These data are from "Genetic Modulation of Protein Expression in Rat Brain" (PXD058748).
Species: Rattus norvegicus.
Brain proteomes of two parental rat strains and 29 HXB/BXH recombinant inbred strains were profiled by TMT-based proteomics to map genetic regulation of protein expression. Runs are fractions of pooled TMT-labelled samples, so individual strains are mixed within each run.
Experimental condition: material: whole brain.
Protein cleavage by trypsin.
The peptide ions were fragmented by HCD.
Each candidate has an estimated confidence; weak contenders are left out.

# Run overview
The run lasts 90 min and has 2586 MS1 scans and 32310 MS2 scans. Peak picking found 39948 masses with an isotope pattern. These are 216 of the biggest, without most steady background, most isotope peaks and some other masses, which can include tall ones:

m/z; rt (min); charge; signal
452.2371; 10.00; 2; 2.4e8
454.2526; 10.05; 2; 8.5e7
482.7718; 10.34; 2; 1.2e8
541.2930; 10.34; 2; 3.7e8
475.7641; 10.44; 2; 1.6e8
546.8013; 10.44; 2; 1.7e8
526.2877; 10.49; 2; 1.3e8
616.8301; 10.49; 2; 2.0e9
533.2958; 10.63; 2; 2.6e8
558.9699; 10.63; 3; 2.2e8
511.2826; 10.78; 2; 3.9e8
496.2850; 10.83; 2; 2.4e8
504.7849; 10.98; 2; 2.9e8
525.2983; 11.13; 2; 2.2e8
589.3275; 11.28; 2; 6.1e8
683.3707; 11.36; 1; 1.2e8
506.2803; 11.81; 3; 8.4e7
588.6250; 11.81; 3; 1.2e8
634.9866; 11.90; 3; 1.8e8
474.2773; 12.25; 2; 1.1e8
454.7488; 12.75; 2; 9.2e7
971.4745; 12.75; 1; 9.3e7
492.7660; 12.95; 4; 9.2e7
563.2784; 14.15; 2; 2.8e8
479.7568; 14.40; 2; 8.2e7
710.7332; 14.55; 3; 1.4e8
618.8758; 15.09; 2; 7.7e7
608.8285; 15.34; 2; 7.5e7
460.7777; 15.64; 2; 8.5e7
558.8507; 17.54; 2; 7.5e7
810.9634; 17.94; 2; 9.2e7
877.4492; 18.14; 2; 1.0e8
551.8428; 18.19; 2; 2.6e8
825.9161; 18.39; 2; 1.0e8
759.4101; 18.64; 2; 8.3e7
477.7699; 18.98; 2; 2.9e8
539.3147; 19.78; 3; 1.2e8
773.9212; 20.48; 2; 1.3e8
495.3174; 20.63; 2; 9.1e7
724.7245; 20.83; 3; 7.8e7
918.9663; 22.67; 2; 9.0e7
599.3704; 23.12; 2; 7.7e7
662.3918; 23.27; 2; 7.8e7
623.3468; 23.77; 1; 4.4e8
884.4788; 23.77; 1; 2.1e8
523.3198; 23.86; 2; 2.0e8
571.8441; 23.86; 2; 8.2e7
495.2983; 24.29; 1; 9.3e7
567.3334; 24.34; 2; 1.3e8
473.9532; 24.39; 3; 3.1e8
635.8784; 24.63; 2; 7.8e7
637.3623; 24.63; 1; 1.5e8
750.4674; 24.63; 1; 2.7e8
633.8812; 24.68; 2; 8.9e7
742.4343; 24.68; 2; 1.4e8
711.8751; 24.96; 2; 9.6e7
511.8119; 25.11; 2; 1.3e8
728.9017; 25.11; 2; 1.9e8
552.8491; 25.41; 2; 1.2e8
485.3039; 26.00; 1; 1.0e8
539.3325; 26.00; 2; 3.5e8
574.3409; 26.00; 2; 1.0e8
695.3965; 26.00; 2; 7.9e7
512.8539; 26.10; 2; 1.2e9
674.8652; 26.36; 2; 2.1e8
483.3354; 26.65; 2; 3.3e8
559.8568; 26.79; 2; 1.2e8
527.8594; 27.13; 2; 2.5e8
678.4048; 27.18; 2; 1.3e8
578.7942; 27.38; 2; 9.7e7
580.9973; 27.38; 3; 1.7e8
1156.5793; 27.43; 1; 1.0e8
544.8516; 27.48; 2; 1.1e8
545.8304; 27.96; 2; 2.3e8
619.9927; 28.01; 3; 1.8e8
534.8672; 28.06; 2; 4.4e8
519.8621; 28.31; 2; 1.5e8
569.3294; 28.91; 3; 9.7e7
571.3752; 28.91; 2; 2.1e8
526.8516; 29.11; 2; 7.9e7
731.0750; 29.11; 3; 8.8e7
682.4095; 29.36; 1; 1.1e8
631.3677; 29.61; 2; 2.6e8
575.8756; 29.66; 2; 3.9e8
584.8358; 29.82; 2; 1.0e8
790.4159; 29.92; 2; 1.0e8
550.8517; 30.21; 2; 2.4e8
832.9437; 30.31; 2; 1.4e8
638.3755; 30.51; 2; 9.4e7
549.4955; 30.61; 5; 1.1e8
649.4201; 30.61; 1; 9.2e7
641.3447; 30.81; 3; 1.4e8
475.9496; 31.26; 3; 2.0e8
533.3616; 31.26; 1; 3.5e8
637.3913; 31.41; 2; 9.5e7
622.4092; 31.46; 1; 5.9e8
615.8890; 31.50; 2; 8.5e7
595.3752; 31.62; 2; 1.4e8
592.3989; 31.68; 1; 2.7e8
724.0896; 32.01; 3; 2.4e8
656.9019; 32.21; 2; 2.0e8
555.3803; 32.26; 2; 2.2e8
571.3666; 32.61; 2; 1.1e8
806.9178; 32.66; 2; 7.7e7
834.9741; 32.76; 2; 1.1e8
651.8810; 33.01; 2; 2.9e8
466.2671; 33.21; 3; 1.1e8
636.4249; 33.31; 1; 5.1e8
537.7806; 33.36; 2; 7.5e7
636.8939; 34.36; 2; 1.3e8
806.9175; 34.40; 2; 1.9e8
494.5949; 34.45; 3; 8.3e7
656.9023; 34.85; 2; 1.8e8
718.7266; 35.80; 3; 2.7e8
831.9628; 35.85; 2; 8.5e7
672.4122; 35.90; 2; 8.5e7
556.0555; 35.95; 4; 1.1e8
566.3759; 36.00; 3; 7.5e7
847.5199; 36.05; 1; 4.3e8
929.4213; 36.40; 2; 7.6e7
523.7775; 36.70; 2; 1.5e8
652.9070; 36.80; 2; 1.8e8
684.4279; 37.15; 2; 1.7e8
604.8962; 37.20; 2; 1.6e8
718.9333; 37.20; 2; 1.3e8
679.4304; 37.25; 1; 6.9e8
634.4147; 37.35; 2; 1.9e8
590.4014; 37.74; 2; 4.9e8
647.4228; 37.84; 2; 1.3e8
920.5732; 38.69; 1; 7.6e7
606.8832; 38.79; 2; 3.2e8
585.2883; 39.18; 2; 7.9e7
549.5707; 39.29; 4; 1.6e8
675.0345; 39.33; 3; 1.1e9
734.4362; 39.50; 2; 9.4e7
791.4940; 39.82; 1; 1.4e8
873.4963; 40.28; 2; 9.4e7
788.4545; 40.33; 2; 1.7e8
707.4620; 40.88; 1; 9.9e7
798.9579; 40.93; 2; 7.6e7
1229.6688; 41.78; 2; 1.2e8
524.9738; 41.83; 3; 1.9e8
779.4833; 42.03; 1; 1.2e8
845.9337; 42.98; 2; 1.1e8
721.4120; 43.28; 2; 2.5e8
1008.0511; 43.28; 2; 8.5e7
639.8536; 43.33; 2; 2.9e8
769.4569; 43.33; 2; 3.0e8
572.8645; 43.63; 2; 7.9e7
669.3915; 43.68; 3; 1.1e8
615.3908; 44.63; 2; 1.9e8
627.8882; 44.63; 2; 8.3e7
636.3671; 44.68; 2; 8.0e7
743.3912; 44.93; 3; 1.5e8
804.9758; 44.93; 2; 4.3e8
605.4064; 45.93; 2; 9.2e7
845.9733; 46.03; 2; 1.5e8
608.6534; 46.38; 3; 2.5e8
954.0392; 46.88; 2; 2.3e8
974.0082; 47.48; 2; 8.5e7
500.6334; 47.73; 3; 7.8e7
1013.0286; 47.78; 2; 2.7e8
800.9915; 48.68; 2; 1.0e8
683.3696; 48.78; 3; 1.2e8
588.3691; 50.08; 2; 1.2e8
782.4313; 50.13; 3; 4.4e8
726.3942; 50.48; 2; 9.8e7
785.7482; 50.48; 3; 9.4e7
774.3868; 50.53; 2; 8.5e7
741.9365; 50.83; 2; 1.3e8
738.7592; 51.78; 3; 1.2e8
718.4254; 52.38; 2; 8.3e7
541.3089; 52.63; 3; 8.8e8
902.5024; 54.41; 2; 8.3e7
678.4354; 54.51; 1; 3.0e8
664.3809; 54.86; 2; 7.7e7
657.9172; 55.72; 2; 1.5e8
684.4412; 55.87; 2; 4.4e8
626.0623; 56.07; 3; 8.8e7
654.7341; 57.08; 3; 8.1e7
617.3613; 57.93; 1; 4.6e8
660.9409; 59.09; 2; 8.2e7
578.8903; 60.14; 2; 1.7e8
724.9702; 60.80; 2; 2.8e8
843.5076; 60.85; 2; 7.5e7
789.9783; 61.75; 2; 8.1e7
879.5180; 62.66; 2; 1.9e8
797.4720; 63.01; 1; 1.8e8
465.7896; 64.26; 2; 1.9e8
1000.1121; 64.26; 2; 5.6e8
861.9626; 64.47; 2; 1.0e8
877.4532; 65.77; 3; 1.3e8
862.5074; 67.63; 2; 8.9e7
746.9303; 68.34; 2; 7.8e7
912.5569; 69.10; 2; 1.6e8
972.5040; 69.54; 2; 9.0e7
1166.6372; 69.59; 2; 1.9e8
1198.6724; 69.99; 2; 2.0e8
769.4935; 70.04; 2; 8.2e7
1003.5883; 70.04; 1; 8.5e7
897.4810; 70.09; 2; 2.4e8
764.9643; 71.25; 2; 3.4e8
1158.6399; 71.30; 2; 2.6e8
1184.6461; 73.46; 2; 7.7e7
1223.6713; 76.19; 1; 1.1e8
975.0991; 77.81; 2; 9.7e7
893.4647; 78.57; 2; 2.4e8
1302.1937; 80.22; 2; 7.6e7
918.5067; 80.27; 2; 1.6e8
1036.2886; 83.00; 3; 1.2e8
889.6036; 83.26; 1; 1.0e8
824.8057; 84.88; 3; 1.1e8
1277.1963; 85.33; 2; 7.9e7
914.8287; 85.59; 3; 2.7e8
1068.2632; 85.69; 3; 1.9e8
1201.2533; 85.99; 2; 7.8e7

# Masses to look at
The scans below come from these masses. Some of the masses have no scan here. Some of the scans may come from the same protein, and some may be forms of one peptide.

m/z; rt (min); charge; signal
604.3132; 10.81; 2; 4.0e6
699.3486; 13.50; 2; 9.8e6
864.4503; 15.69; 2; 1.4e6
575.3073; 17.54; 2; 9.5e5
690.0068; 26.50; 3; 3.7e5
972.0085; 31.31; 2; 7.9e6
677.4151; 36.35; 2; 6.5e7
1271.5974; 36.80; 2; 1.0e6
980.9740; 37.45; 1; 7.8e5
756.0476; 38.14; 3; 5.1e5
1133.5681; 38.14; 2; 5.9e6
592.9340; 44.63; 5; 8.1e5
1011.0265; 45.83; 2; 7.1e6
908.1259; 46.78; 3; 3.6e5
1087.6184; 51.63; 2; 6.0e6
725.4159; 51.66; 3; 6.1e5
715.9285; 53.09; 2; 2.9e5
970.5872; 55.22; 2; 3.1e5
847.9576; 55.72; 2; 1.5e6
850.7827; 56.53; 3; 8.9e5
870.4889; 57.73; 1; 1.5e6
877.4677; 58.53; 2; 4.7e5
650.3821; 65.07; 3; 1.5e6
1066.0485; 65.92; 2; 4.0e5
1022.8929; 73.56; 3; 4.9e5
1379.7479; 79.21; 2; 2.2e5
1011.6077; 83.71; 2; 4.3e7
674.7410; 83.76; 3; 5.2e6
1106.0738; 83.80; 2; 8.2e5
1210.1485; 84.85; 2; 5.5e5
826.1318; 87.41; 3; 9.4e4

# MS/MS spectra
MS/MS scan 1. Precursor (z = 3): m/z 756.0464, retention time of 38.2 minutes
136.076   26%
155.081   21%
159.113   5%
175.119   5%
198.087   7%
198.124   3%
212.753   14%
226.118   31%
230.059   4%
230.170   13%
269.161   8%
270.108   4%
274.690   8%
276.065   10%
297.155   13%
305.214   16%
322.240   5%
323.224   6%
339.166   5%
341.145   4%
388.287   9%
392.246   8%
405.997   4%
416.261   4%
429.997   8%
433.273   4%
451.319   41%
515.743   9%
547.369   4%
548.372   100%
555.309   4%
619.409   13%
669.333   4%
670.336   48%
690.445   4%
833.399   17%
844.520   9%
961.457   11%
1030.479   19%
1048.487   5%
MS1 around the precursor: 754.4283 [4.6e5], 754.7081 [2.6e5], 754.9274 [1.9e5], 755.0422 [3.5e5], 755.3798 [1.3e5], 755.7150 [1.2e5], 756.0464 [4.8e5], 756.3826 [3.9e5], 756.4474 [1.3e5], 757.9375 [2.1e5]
Annotation:
136.076: Imm-Y
155.081: internal-PG
226.118: internal-PGA
270.108: internal-DPG
274.690: y2^2
276.065: internal-C[Carbamidomethyl]D
297.155: internal-PGAA
305.214: tag ion
341.145: internal-DPGA
392.246: b1
451.319: y1
548.372: y2
555.309: b2
619.409: y3
670.336: b3
690.445: y4
833.399: b4
844.520: y6
961.457: b5
1030.479: b6-H2O
1048.487: b6
Candidate: [TMTpro]-SYDYQSVC[Carbamidomethyl]DPGAAPK[TMTpro]
Confidence in the match: confident

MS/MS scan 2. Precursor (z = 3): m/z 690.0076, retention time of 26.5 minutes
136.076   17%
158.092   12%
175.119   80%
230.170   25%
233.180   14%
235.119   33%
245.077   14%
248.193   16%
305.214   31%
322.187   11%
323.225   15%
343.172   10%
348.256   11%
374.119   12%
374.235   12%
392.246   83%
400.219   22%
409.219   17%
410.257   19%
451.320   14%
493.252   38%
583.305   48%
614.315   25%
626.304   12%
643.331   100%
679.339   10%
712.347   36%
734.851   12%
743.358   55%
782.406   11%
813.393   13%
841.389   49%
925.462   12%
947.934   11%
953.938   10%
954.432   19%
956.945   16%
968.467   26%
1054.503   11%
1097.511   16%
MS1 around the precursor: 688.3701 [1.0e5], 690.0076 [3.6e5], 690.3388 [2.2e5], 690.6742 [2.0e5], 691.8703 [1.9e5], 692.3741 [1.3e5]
Annotation:
136.076: Imm-Y
158.092: y1-NH3
175.119: y1
235.119: internal-PH
245.077: internal-DE
305.214: tag ion
322.187: y2
343.172: internal-GER
374.119: internal-DEE
400.219: y6^2
409.219: y3
493.252: y8^2
583.305: b2
614.315: y10^2
626.304: y5-NH3
643.331: y5
712.347: b3
734.851: y12-NH3^2
743.358: y12^2
782.406: y6-NH3
813.393: a4
841.389: b4
968.467: y8-NH3
1097.511: y9-NH3
Candidate: [TMTpro]-YDEELEGERPHSFR
Confidence in the match: confident

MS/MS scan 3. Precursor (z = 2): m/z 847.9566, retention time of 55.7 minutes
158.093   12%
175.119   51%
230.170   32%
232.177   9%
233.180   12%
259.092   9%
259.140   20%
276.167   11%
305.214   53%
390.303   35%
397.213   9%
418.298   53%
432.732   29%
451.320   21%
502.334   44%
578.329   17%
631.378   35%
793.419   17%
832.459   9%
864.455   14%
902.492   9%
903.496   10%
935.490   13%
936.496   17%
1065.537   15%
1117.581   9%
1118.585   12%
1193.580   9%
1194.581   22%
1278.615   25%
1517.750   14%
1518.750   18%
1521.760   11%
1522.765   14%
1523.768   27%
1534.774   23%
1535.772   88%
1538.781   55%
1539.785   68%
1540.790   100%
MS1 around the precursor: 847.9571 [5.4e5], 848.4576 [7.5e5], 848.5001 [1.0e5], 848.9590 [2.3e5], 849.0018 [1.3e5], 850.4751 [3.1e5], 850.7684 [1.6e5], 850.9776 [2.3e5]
Annotation:
158.093: y1-NH3
175.119: y1
259.140: y2-NH3
276.167: y2
305.214: tag ion
390.303: a1
418.298: b1
502.334: y4
578.329: b2
631.378: y5
793.419: b4
864.455: b5
902.492: y8
903.496: y8 isotope
935.490: b6
1117.581: y10
1118.585: y10 isotope
1193.580: b8
Candidate: [TMTpro]-LC[Carbamidomethyl]SQAAEELITR
Confidence in the match: confident

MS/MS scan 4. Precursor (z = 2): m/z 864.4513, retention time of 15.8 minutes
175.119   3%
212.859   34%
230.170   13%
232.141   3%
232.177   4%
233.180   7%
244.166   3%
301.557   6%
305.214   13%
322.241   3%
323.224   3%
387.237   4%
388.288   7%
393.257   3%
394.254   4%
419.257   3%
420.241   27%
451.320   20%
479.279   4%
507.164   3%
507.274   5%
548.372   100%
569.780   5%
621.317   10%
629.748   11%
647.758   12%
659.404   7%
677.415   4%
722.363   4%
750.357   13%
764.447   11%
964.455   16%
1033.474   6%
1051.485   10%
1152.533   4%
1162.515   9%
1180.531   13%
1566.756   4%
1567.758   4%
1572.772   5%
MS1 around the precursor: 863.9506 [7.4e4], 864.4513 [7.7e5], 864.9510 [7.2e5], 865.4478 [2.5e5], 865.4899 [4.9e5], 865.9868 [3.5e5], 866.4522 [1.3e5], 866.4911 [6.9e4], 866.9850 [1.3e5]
Annotation:
305.214: tag ion
420.241: b1
451.320: y1
479.279: a2
507.274: b2
548.372: y2
621.317: b3
659.404: y3-H2O
677.415: y3
722.363: a4
750.357: b4
764.447: y4
964.455: b6
1033.474: b7-H2O
1051.485: b7
1152.533: a8
1162.515: b8-H2O
1180.531: b8
Candidate: [TMTpro]-DSNEDVSEPK[TMTpro]
Confidence in the match: confident

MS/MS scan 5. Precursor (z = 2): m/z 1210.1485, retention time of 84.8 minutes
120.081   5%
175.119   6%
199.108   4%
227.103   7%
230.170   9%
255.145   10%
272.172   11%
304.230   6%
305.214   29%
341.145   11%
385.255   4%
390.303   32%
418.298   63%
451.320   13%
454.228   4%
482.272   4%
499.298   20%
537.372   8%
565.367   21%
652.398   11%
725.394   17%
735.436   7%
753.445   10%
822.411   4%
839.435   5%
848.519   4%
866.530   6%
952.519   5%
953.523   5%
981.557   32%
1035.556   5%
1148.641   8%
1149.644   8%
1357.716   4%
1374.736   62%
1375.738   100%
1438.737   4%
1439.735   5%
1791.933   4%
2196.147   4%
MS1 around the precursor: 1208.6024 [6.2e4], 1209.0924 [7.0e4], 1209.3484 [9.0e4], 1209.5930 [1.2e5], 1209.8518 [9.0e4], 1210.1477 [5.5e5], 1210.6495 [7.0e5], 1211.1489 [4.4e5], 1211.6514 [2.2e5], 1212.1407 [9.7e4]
Annotation:
120.081: Imm-F
175.119: y1
199.108: internal-PE-CO
227.103: internal-PE
255.145: y2-NH3
272.172: y2
305.214: tag ion
341.145: internal-NPE
385.255: y3
390.303: a1
418.298: b1
454.228: internal-LNPE
482.272: y4-NH3
499.298: y4
537.372: a2
565.367: b2
652.398: b3
725.394: y6
735.436: b4-H2O
753.445: b4
822.411: y7-NH3
839.435: y7
848.519: b5-H2O
866.530: b5
952.519: y8
953.523: y8 isotope
981.557: b6
1035.556: y9-CH4SO
1148.641: y10-CH4SO
1149.644: y10-CH4SO isotope
1374.736: y12-CH4SO
1375.738: y12-CH4SO isotope
1438.737: y12
1439.735: y12 isotope
Candidate: [TMTpro]-LFSTLDPELM[Oxidation]LNPENLPR
Confidence in the match: confident

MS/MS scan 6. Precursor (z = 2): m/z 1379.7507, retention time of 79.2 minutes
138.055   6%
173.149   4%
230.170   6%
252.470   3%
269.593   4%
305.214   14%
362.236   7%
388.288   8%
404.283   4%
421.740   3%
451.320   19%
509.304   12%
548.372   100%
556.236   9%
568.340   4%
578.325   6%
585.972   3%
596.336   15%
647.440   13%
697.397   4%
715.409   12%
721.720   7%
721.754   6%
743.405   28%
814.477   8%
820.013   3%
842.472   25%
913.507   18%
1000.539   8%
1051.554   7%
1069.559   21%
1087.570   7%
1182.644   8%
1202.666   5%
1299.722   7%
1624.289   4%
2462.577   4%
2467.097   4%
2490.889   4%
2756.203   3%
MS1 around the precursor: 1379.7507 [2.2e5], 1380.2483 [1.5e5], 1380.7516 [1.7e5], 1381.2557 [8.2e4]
Annotation:
305.214: tag ion
362.236: b1
451.320: y1
509.304: b2
548.372: y2
556.236: internal-PSQQD
568.340: a3
578.325: b3-H2O
596.336: b3
647.440: y3
715.409: a4
743.405: b4
814.477: a5
842.472: b5
913.507: b6
1000.539: b7
1069.559: b8-H2O
1087.570: b8
1182.644: b9-H2O
1202.666: y8
1299.722: b10
Candidate: [TMTpro]-GFSFVASSLVQEPSQQDVPK[TMTpro]
Confidence in the match: confident

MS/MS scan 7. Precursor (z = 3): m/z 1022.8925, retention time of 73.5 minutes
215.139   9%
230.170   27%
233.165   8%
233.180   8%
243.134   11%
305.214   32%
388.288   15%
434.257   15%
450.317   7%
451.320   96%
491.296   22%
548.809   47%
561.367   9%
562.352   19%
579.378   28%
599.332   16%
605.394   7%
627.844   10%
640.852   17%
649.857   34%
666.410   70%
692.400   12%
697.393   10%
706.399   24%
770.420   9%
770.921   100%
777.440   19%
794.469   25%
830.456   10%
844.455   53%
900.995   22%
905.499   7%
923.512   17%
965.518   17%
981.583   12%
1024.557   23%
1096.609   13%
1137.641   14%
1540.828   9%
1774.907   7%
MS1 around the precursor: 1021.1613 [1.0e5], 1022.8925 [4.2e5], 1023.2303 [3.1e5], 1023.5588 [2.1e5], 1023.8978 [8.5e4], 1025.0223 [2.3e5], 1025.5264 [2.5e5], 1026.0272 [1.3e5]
Annotation:
215.139: internal-TI
243.134: internal-IE
305.214: tag ion
434.257: b1
451.320: y1
491.296: b3^2
548.809: b4^2
561.367: y2-H2O
562.352: y2-NH3
579.378: y2
599.332: b5^2
640.852: b6-H2O^2
649.857: b6^2
666.410: y3
697.393: b7-H2O^2
706.399: b7^2
770.921: b8^2
777.440: y4-NH3
794.469: y4
844.455: b9^2
900.995: b10^2
905.499: y5-H2O
923.512: y5
965.518: b11^2
981.583: b3
1024.557: y6
1096.609: b4
1137.641: y7
1540.828: b8
Candidate: [TMTpro]-EK[TMTpro]DDTTIEFLELTEQSQK[TMTpro]
Confidence in the match: confident

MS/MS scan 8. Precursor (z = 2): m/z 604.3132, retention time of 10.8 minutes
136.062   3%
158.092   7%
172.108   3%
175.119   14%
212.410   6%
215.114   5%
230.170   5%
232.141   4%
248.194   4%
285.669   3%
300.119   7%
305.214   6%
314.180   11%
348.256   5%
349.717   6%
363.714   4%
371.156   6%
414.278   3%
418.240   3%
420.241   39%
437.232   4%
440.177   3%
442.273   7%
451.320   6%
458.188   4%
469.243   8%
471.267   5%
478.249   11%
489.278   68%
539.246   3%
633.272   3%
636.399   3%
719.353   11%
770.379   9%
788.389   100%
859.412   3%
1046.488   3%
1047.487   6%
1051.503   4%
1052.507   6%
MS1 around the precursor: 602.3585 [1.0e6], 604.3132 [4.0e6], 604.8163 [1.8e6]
Annotation:
158.092: y1-NH3
175.119: y1
215.114: y2-NH3
232.141: y2
300.119: internal-PSD
305.214: tag ion
314.180: y3-NH3
371.156: internal-PSDA
418.240: y4
420.241: b1
458.188: internal-PSDAS
471.267: y5-H2O
489.278: y5
719.353: b4
770.379: y8-H2O
788.389: y8
859.412: b6-H2O
Candidate: [TMTpro]-DPSDASVGR
Confidence in the match: confident

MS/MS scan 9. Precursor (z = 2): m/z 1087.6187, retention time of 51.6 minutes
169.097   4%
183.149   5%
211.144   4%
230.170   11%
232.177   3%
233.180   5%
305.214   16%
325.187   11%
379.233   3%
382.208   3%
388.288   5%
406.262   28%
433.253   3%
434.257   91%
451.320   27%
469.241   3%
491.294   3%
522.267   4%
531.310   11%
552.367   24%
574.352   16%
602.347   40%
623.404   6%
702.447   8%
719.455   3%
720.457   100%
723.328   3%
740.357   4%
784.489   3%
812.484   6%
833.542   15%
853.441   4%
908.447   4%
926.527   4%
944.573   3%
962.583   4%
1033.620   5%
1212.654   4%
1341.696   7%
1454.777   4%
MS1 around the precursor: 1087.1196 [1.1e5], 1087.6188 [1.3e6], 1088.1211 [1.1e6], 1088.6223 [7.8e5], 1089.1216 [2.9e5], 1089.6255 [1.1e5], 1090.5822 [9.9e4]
Annotation:
169.097: internal-PA
183.149: internal-PL-CO
211.144: internal-PL
305.214: tag ion
325.187: internal-PLN
379.233: internal-PAPL
382.208: internal-PLNG
406.262: a1
434.257: b1
451.320: y1
469.241: internal-PLNGS
531.310: b2
552.367: y2
574.352: a3
602.347: b3
623.404: y3
702.447: y4-H2O
720.457: y4
784.489: a5
812.484: b5
833.542: y5
926.527: b6
944.573: y6-H2O
962.583: y6
1033.620: y7
1212.654: b10
1341.696: b11
1454.777: b12
Candidate: [TMTpro]-EPAPLNGSAAELPATK[TMTpro]
Confidence in the match: confident

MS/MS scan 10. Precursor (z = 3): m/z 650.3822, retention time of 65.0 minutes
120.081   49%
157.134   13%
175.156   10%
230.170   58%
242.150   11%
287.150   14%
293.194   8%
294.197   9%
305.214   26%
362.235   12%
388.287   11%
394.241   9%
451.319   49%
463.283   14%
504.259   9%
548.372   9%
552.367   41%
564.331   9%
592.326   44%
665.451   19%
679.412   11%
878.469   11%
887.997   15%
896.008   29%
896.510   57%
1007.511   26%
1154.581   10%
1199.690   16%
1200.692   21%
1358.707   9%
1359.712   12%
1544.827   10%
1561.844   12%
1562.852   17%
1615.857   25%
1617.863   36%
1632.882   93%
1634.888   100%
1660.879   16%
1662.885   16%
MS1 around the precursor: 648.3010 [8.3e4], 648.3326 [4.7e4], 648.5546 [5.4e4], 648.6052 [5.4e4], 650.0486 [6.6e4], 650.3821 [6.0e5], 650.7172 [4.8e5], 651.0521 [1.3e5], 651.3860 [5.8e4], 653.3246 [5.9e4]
Annotation:
120.081: Imm-F
305.214: tag ion
362.235: b1
451.319: y1
463.283: b2
504.259: b6-NH3^2
552.367: y2
564.331: a3
592.326: b3
665.451: y3
679.412: y8^2
878.469: b5-NH3
1007.511: b6-NH3
1154.581: b7-NH3
Candidate: [TMTpro]-GTEFREFLLTK[TMTpro]
Confidence in the match: confident

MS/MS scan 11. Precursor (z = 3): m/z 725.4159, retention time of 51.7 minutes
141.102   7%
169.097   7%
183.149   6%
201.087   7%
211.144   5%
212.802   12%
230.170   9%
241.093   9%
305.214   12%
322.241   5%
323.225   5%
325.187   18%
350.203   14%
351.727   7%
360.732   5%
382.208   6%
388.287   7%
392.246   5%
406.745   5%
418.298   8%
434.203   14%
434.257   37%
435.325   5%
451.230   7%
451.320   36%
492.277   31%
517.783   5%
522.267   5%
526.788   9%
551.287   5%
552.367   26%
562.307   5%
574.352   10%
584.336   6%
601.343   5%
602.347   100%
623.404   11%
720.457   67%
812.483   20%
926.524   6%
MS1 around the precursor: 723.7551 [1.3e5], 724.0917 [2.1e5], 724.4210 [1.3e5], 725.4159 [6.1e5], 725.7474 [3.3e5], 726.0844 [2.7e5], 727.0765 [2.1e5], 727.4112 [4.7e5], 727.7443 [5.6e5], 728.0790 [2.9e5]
The same neutral mass as scan 9, at another charge and at about the same time. The peaks in common include that scan's b1, b3, b5, b6, y1, y2, y3 and y4.
Annotation:
141.102: internal-PA-CO
169.097: internal-PA
183.149: internal-PL-CO
201.087: internal-AE
211.144: internal-PL
305.214: tag ion
325.187: internal-PLN
351.727: y4-H2O^2
360.732: y4^2
382.208: internal-PLNG
434.257: b1
451.320: y1
552.367: y2
574.352: a3
584.336: b3-H2O
602.347: b3
623.404: y3
720.457: y4
812.483: b5
926.524: b6
Candidate: [TMTpro]-EPAPLNGSAAELPATK[TMTpro]
Confidence in the match: confident

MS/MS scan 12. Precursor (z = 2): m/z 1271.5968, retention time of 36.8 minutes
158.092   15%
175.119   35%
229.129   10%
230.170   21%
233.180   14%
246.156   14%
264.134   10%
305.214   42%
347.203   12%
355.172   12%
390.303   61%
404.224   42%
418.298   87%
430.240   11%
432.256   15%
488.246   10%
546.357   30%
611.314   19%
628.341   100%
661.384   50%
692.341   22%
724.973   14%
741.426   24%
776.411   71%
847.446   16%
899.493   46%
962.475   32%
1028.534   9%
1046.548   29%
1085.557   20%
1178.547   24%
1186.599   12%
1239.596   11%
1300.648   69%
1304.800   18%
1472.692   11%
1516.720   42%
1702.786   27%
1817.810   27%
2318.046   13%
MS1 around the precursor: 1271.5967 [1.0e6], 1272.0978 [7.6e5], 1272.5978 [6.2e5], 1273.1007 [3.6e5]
Annotation:
158.092: y1-NH3
175.119: y1
229.129: y2-NH3
246.156: y2
305.214: tag ion
347.203: y3
390.303: a1
418.298: b1
430.240: y4-CH4SO
546.357: b2
628.341: y6-CH4SO
661.384: b3
692.341: y6
741.426: y7-CH4SO
776.411: b4
847.446: b5
899.493: y9-CH4SO
962.475: b6
1028.534: y10-CH4SO
1085.557: y11-CH4SO
1178.547: b8
1186.599: y12-CH4SO
1239.596: prec-CH4SO^2
1300.648: y13-CH4SO
1516.720: y15-CH4SO
1702.786: y17-CH4SO
1817.810: y18-CH4SO
Candidate: [TMTpro]-LQDDADTDNTGESALPTM[Oxidation]TAR
Confidence in the match: confident

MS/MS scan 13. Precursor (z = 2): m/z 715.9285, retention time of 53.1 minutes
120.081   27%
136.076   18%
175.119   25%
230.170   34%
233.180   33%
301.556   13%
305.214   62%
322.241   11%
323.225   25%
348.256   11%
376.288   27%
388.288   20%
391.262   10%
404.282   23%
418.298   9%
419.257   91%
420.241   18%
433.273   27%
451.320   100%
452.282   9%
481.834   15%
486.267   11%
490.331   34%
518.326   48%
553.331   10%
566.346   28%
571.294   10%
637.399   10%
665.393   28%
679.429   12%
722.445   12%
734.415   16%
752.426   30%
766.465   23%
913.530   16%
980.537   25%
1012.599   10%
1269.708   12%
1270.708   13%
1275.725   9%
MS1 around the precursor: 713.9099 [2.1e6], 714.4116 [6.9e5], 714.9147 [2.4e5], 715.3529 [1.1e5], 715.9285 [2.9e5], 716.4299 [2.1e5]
Annotation:
120.081: Imm-F
305.214: tag ion
391.262: a1
419.257: b1
451.320: y1
490.331: a2
518.326: b2
566.346: y2
637.399: a3
665.393: b3
679.429: y3
734.415: b4-H2O
752.426: b4
766.465: y4
913.530: y5
980.537: b6
1012.599: y6
Candidate: [TMTpro]-NVFSIDK[TMTpro]
Confidence in the match: confident

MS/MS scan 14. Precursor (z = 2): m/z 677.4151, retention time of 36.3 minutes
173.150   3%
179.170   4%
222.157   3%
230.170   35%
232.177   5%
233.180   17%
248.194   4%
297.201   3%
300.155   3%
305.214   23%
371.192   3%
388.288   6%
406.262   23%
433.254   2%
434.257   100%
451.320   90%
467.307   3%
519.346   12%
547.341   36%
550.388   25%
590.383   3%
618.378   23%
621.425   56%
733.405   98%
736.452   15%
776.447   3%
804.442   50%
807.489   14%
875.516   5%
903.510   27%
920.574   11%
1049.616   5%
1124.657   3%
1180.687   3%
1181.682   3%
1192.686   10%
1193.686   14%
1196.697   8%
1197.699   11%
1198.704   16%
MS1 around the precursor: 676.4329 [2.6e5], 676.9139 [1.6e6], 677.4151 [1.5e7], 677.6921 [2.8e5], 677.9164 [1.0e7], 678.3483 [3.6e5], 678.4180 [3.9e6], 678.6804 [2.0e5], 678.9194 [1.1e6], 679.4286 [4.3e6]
Annotation:
300.155: internal-IAD
305.214: tag ion
371.192: internal-IADA
406.262: a1
434.257: b1
451.320: y1
519.346: a2
547.341: b2
550.388: y2
590.383: a3
618.378: b3
621.425: y3
733.405: b4
736.452: y4
776.447: a5
804.442: b5
807.489: y5
875.516: a6
903.510: b6
920.574: y6
Candidate: [TMTpro]-EIADAVK[TMTpro]
Confidence in the match: confident

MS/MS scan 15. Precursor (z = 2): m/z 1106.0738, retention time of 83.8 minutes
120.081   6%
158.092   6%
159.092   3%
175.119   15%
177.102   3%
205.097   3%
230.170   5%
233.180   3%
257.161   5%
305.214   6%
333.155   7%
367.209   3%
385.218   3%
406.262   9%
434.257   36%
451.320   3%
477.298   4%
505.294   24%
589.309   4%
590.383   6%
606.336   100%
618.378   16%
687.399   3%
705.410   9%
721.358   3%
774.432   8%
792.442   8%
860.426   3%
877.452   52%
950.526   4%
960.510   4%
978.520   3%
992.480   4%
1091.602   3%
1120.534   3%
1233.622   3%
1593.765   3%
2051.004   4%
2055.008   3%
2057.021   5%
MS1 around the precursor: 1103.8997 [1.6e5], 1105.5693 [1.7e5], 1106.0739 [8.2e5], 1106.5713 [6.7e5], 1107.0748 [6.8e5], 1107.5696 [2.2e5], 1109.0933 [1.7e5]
Annotation:
120.081: Imm-F
158.092: y1-NH3
159.092: Imm-W
175.119: y1
177.102: internal-GF-CO
205.097: internal-GF
257.161: y2-NH3
305.214: tag ion
333.155: internal-GFQ
385.218: y3-NH3
406.262: a1
434.257: b1
477.298: a2
505.294: b2
589.309: y5-NH3
590.383: a3
606.336: y5
618.378: b3
687.399: b4-H2O
705.410: b4
721.358: y6
774.432: b5-H2O
792.442: b5
860.426: y8-NH3
877.452: y8
950.526: a6
960.510: b6-H2O
978.520: b6
992.480: y9
1091.602: b7
1120.534: y10
1233.622: y11
1593.765: y14
Candidate: [TMTpro]-EALSSWLQDGVDGFQVR
Confidence in the match: confident

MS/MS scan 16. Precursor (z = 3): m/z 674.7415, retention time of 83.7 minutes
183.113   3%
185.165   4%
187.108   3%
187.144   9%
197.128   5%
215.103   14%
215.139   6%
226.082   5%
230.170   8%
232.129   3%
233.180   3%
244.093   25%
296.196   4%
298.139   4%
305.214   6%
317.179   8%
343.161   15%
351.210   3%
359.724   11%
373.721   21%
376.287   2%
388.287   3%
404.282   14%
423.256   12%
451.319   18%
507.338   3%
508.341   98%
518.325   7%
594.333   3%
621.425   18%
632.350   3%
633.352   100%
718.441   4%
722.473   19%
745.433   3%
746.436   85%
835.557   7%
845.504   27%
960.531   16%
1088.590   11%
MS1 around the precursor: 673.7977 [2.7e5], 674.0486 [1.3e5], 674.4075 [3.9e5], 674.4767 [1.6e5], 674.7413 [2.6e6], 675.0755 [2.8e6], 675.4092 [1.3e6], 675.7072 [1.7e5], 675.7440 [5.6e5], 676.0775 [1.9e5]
Annotation:
187.108: internal-VD-CO
187.144: internal-IT-CO
197.128: internal-IT-H2O
215.103: internal-VD
215.139: internal-IT
244.093: internal-DQ
305.214: tag ion
343.161: internal-NDI
376.287: a1
404.282: b1
451.319: y1
508.341: y2
518.325: b2
621.425: y3
633.352: b3
718.441: a4
722.473: y4
746.436: b4
835.557: y5
845.504: b5
960.531: b6
1088.590: b7
Candidate: [TMTpro]-VNDIVDQVITIGK[TMTpro]
Confidence in the match: confident

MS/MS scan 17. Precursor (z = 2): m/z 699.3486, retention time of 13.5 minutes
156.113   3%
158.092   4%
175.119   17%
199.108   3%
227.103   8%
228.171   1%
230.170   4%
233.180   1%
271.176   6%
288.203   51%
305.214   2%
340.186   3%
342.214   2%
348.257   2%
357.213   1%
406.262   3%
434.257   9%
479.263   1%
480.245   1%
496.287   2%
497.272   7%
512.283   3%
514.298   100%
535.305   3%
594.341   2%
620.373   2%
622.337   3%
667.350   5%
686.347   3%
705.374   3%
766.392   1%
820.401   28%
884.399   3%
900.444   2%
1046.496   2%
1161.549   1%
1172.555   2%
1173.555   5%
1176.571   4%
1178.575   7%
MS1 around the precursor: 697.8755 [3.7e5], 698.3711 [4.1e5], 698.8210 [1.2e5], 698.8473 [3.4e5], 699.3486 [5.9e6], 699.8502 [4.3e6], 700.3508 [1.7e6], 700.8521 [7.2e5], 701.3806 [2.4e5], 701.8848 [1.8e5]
Annotation:
158.092: y1-NH3
175.119: y1
199.108: internal-PE-CO
227.103: internal-PE
271.176: y2-NH3
288.203: y2
305.214: tag ion
340.186: internal-PEL
406.262: a1
434.257: b1
496.287: y4-H2O
497.272: y4-NH3
514.298: y4
535.305: b2
594.341: a3
622.337: b3
667.350: prec-CH4SO^2
705.374: b4-CH4SO
820.401: b5-CH4SO
884.399: b5
900.444: y8-CH4SO
1046.496: b7-CH4SO
Candidate: [TMTpro]-ETSM[Oxidation]DPELR
Confidence in the match: confident

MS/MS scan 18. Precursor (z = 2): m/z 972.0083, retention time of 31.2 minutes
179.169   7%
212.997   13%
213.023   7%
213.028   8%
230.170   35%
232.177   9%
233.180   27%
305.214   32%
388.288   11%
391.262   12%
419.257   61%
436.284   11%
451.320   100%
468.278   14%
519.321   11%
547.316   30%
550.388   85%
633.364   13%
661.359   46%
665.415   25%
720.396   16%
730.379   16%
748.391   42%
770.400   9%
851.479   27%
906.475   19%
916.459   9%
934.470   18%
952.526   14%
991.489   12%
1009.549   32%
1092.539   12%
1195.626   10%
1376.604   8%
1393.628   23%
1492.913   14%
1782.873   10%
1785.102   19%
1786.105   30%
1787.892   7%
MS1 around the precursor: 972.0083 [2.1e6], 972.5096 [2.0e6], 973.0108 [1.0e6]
Annotation:
305.214: tag ion
391.262: a1
419.257: b1
451.320: y1
519.321: a2
547.316: b2
550.388: y2
633.364: a3
661.359: b3
665.415: y3
720.396: a4
730.379: b4-H2O
748.391: b4
851.479: y5
906.475: a5
916.459: b5-H2O
934.470: b5
952.526: y6
991.489: b6
1009.549: y7
1092.539: b7
1195.626: y8
1376.604: b10-NH3
1393.628: b10
Candidate: [TMTpro]-NQNSWGTGEDVK[TMTpro]
Confidence in the match: confident

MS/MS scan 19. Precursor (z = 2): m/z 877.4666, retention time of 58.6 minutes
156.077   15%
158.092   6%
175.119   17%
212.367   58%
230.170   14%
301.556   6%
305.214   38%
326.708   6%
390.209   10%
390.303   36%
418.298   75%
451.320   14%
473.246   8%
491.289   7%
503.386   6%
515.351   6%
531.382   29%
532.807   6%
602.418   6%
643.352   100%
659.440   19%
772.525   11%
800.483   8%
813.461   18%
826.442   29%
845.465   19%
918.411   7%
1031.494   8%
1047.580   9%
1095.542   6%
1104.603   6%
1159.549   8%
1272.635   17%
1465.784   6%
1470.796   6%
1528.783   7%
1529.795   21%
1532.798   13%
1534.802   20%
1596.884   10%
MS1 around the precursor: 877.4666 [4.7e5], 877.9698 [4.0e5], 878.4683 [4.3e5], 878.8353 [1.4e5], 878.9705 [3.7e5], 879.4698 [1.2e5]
Annotation:
158.092: y1-NH3
175.119: y1
305.214: tag ion
390.209: y4
390.303: a1
418.298: b1
473.246: y5-CH4SO
503.386: a2
531.382: b2
643.352: y7-CH4SO
659.440: b3
772.525: b4
845.465: prec-CH4SO^2
918.411: y9-CH4SO
1031.494: y10-CH4SO
1047.580: b6
1104.603: b7
1159.549: y11-CH4SO
1272.635: y12-CH4SO
Candidate: [TMTpro]-IIQLC[Carbamidomethyl]DGIM[Oxidation]ASGR
Confidence in the match: confident

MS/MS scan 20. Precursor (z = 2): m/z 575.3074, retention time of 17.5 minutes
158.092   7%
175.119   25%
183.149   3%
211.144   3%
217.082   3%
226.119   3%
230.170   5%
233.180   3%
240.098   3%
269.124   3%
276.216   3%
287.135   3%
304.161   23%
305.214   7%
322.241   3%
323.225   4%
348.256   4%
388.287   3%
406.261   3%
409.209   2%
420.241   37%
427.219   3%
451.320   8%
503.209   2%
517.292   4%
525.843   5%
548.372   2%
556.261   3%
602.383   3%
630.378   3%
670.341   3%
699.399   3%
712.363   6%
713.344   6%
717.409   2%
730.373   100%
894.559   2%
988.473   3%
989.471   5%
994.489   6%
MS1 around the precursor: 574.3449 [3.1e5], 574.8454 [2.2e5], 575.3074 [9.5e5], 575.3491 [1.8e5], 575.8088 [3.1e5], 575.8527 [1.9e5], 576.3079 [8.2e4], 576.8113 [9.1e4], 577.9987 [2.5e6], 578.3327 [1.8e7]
Annotation:
158.092: y1-NH3
175.119: y1
183.149: internal-PL-CO
211.144: internal-PL
217.082: internal-SE
287.135: y2-NH3
304.161: y2
305.214: tag ion
420.241: b1
427.219: internal-PLSE
503.209: y4-NH3
517.292: b2
556.261: internal-PLSEE
602.383: a3
630.378: b3
699.399: b4-H2O
712.363: y6-H2O
713.344: y6-NH3
717.409: b4
730.373: y6
Candidate: [TMTpro]-DPLSEER
Confidence in the match: confident

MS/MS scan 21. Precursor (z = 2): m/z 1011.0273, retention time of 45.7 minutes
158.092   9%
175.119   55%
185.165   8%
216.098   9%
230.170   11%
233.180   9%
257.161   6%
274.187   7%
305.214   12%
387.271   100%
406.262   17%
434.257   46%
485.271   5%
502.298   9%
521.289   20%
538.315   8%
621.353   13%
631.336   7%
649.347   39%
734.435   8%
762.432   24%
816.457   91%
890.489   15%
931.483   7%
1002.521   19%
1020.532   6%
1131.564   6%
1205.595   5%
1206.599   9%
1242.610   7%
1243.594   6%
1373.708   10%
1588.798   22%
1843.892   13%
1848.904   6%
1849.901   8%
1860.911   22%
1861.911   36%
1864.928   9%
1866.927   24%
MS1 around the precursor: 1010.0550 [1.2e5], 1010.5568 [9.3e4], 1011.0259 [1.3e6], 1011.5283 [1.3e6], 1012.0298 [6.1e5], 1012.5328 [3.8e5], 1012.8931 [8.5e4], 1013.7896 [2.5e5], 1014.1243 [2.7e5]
Annotation:
158.092: y1-NH3
175.119: y1
216.098: internal-SQ
257.161: y2-NH3
274.187: y2
305.214: tag ion
387.271: y3
406.262: a1
434.257: b1
485.271: y4-NH3
502.298: y4
521.289: b2
621.353: a3
631.336: b3-H2O
649.347: b3
734.435: a4
762.432: b4
816.457: y7
890.489: b5
931.483: y8
1002.521: y9
1131.564: y10
1205.595: b8
Candidate: [TMTpro]-ESQLQEADSQVDLVR
Confidence in the match: confident

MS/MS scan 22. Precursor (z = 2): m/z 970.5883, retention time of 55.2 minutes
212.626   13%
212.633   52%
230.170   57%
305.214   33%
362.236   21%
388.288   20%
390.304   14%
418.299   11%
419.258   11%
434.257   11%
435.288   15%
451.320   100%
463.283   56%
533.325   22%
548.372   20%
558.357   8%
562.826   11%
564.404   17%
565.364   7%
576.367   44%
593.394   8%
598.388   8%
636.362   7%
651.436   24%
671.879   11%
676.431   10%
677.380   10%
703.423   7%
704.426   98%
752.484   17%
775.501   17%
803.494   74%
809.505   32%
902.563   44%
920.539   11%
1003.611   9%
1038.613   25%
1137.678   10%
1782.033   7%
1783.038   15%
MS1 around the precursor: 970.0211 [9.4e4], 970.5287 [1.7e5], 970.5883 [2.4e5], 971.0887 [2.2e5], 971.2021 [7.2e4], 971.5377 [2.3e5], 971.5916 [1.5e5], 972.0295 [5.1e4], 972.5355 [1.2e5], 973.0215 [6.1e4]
Annotation:
305.214: tag ion
362.236: b1
435.288: a2
451.320: y1
463.283: b2
548.372: a3
558.357: b3-H2O
564.404: y2
576.367: b3
651.436: y3
676.431: a4
704.426: b4
752.484: y4
775.501: a5
803.494: b5
809.505: y5
902.563: b6
920.539: y6-NH3
1003.611: b7
1038.613: y7
1137.678: y8
Candidate: [TMTpro]-GTIQVVTQGTSLK[TMTpro]
Confidence in the match: confident

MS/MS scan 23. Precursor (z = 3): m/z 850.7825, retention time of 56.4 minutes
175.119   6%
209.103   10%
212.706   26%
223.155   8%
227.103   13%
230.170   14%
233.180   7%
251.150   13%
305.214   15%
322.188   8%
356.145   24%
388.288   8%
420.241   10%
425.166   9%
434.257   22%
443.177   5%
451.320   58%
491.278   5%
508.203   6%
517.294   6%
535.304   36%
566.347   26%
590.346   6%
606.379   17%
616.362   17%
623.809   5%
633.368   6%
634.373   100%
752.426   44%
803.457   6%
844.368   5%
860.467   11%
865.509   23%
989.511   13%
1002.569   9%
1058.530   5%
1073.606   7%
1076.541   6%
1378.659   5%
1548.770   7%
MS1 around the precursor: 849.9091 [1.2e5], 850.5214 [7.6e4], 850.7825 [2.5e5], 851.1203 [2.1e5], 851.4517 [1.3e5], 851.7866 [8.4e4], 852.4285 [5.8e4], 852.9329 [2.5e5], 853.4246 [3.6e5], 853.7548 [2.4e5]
Annotation:
209.103: internal-AH
223.155: internal-HL-CO
227.103: internal-PE
251.150: internal-HL
305.214: tag ion
322.188: internal-AHL
356.145: internal-PEE
434.257: b1
443.177: internal-PEES
451.320: y1
517.294: b2-H2O
535.304: b2
566.347: y2
606.379: a3
616.362: b3-H2O
634.373: b3
752.426: y3
860.467: b5
865.509: y4
989.511: b6
1002.569: y5
1058.530: b7-H2O
1073.606: y6
1076.541: b7
1378.659: b10
1548.770: b12
Candidate: [TMTpro]-ETVPEESTSNVAHLWDK[TMTpro]
Confidence in the match: confident

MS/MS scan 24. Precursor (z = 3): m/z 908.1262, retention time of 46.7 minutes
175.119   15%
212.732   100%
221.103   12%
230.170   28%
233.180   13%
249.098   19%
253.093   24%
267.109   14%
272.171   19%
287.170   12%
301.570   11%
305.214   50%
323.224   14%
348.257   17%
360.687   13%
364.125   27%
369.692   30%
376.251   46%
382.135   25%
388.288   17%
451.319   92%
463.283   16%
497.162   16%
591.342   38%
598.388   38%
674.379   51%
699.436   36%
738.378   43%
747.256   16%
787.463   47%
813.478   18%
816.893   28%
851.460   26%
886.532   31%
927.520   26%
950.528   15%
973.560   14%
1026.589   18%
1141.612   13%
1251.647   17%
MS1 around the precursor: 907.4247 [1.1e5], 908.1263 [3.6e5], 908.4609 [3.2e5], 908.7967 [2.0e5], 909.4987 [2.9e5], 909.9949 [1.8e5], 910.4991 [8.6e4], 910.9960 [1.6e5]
Annotation:
249.098: internal-EH-H2O
253.093: internal-HD
267.109: internal-EH
305.214: tag ion
348.257: a1
364.125: internal-DEH-H2O
376.251: b1
382.135: internal-DEH
451.319: y1
463.283: b2
497.162: internal-DEHD
591.342: b3
598.388: y2
674.379: b4-CH4SO
699.436: y3
738.378: b4
787.463: b5-CH4SO
813.478: y4
851.460: b5
886.532: b6-CH4SO
927.520: y5
950.528: b6
973.560: b7-CH4SO
1026.589: y6
1141.612: y7
1251.647: b9-CH4SO
Candidate: [TMTpro]-ASQM[Oxidation]IVSYDEHDVNNTFK[TMTpro]
Confidence in the match: confident

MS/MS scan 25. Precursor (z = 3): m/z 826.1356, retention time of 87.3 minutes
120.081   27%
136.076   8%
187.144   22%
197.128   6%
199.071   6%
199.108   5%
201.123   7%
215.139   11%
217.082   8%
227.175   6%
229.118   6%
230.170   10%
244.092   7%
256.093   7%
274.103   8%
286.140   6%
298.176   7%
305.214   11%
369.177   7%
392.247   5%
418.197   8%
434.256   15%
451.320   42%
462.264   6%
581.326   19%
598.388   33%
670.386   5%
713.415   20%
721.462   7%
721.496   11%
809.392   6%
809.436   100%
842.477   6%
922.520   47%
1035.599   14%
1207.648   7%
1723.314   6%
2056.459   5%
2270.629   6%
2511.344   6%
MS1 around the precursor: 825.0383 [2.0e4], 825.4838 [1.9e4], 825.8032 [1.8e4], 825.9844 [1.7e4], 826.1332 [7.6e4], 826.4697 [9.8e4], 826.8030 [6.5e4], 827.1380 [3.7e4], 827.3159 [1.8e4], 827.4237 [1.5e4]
Annotation:
120.081: Imm-F
187.144: internal-TI-CO
197.128: internal-TI-H2O
199.071: internal-DT-H2O
201.123: internal-LD-CO
215.139: internal-TI
217.082: internal-DT
227.175: internal-LL
229.118: internal-LD
244.092: internal-QD
256.093: internal-GDT-H2O
274.103: internal-GDT
286.140: internal-LGD
305.214: tag ion
434.256: b1
451.320: y1
581.326: b2
598.388: y2
713.415: y3
809.436: b4
922.520: b5
1035.599: b6
1207.648: b8
Candidate: [TMTpro]-EFLDLLGDTITLQDFK[TMTpro]
Confidence in the match: confident

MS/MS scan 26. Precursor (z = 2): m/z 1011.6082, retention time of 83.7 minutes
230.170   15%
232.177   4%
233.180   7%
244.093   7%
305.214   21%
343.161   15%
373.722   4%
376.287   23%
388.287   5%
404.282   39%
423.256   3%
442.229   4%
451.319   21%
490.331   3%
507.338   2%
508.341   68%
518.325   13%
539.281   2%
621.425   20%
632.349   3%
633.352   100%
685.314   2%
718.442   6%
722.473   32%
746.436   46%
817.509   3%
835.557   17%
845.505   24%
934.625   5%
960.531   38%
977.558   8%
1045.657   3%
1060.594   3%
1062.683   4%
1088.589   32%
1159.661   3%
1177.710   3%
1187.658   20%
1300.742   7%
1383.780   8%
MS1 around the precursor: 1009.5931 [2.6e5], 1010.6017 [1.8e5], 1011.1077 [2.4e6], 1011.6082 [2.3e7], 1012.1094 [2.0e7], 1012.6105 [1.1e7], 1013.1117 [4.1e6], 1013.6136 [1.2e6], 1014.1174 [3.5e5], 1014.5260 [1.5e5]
The same neutral mass as scan 16, in a different charge state and at about the same time. Shared peaks include scan 16's b5, b6, b7, y1, y2, y3, y4 and y5.
Annotation:
244.093: internal-DQ
305.214: tag ion
343.161: internal-NDI
376.287: a1
404.282: b1
442.229: internal-NDIV
451.319: y1
490.331: a2
508.341: y2
518.325: b2
621.425: y3
633.352: b3
718.442: a4
722.473: y4
746.436: b4
817.509: a5
835.557: y5
845.505: b5
934.625: y6
960.531: b6
1045.657: y7-NH3
1060.594: a7
1062.683: y7
1088.589: b7
1159.661: a8
1177.710: y8
1187.658: b8
1300.742: b9
1383.780: b10-H2O
Candidate: [TMTpro]-VNDIVDQVITIGK[TMTpro]
Confidence in the match: confident

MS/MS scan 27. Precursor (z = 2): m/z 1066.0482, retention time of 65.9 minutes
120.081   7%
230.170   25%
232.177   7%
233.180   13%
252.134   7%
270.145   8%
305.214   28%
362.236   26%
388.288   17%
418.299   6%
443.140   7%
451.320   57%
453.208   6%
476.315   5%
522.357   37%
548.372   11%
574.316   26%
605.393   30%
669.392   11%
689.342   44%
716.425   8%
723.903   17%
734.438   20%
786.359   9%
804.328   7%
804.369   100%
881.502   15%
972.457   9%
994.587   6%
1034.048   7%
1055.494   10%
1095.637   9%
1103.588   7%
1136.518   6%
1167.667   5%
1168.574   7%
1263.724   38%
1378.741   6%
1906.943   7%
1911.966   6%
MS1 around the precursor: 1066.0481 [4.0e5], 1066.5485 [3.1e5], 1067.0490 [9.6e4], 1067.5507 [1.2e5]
Annotation:
120.081: Imm-F
252.134: internal-PAT-H2O
270.145: internal-PAT
305.214: tag ion
362.236: b1
443.140: internal-PDDD
451.320: y1
522.357: y2
574.316: b3
605.393: y3-CH4SO
669.392: y3
689.342: b4
734.438: y4-CH4SO
786.359: b5-H2O
804.369: b5
881.502: y5-CH4SO
972.457: b7
994.587: y6-CH4SO
1034.048: prec-CH4SO^2
1055.494: b8-H2O
1095.637: y7-CH4SO
1168.574: b9-H2O
1263.724: y9-CH4SO
Candidate: [TMTpro]-GPDDDPATLFEM[Oxidation]AK[TMTpro]
Confidence in the match: confident

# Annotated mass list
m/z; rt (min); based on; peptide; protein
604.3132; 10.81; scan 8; [TMTpro]-DPSDASVGR; Chgb
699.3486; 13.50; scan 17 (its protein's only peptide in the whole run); [TMTpro]-ETSM[Oxidation]DPELR; Spr (rests on one peptide)
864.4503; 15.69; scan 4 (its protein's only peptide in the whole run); [TMTpro]-DSNEDVSEPK[TMTpro]; Vwa8 (rests on one peptide)
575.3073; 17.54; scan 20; [TMTpro]-DPLSEER; Ppip5k1
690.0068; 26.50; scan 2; [TMTpro]-YDEELEGERPHSFR; Sart1
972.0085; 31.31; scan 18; [TMTpro]-NQNSWGTGEDVK[TMTpro]; Lmnb1
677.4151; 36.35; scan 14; [TMTpro]-EIADAVK[TMTpro]; Pdhx
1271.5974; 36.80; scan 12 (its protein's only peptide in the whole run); [TMTpro]-LQDDADTDNTGESALPTM[Oxidation]TAR; Kcnd2 (rests on one peptide)
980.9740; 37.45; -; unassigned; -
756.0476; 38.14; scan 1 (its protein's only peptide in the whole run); [TMTpro]-SYDYQSVC[Carbamidomethyl]DPGAAPK[TMTpro]; Cacna2d1 (rests on one peptide)
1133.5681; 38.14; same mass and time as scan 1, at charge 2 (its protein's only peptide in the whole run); [TMTpro]-SYDYQSVC[Carbamidomethyl]DPGAAPK[TMTpro]; Cacna2d1 (rests on one peptide)
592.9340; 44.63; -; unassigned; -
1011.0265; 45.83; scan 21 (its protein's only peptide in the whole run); [TMTpro]-ESQLQEADSQVDLVR; Arhgap26 (rests on one peptide)
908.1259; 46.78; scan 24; [TMTpro]-ASQM[Oxidation]IVSYDEHDVNNTFK[TMTpro]; Rap1gap2
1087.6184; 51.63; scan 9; [TMTpro]-EPAPLNGSAAELPATK[TMTpro]; Palm
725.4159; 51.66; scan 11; [TMTpro]-EPAPLNGSAAELPATK[TMTpro]; Palm
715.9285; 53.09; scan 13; [TMTpro]-NVFSIDK[TMTpro]; Cdh15
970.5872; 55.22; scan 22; [TMTpro]-GTIQVVTQGTSLK[TMTpro]; Phgdh
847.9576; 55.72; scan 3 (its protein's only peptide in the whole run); [TMTpro]-LC[Carbamidomethyl]SQAAEELITR; Dgkh (rests on one peptide)
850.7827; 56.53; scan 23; [TMTpro]-ETVPEESTSNVAHLWDK[TMTpro]; Vps13a
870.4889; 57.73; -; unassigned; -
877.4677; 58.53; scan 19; [TMTpro]-IIQLC[Carbamidomethyl]DGIM[Oxidation]ASGR; Htt
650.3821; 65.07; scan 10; [TMTpro]-GTEFREFLLTK[TMTpro]; Rap1gap2
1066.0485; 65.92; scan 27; [TMTpro]-GPDDDPATLFEM[Oxidation]AK[TMTpro]; Sacs
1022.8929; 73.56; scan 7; [TMTpro]-EK[TMTpro]DDTTIEFLELTEQSQK[TMTpro]; Akap9
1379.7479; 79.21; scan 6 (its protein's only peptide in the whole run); [TMTpro]-GFSFVASSLVQEPSQQDVPK[TMTpro]; Rps6ka2 (rests on one peptide)
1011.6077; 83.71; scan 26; [TMTpro]-VNDIVDQVITIGK[TMTpro]; Gria2
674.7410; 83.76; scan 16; [TMTpro]-VNDIVDQVITIGK[TMTpro]; Gria2
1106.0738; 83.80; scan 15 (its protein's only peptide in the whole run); [TMTpro]-EALSSWLQDGVDGFQVR; Slc3a2 (rests on one peptide)
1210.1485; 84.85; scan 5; [TMTpro]-LFSTLDPELM[Oxidation]LNPENLPR; Golga3
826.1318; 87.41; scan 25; [TMTpro]-EFLDLLGDTITLQDFK[TMTpro]; Rap1gap2

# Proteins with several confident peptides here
- Scans 10, 24 and 25: 3 peptides of RAP1 GTPase activating protein 2 (Rap1gap2, A0A8I6AMZ1). These scans cover residues 321-338, 366-381 and 502-512 of its 808 residues.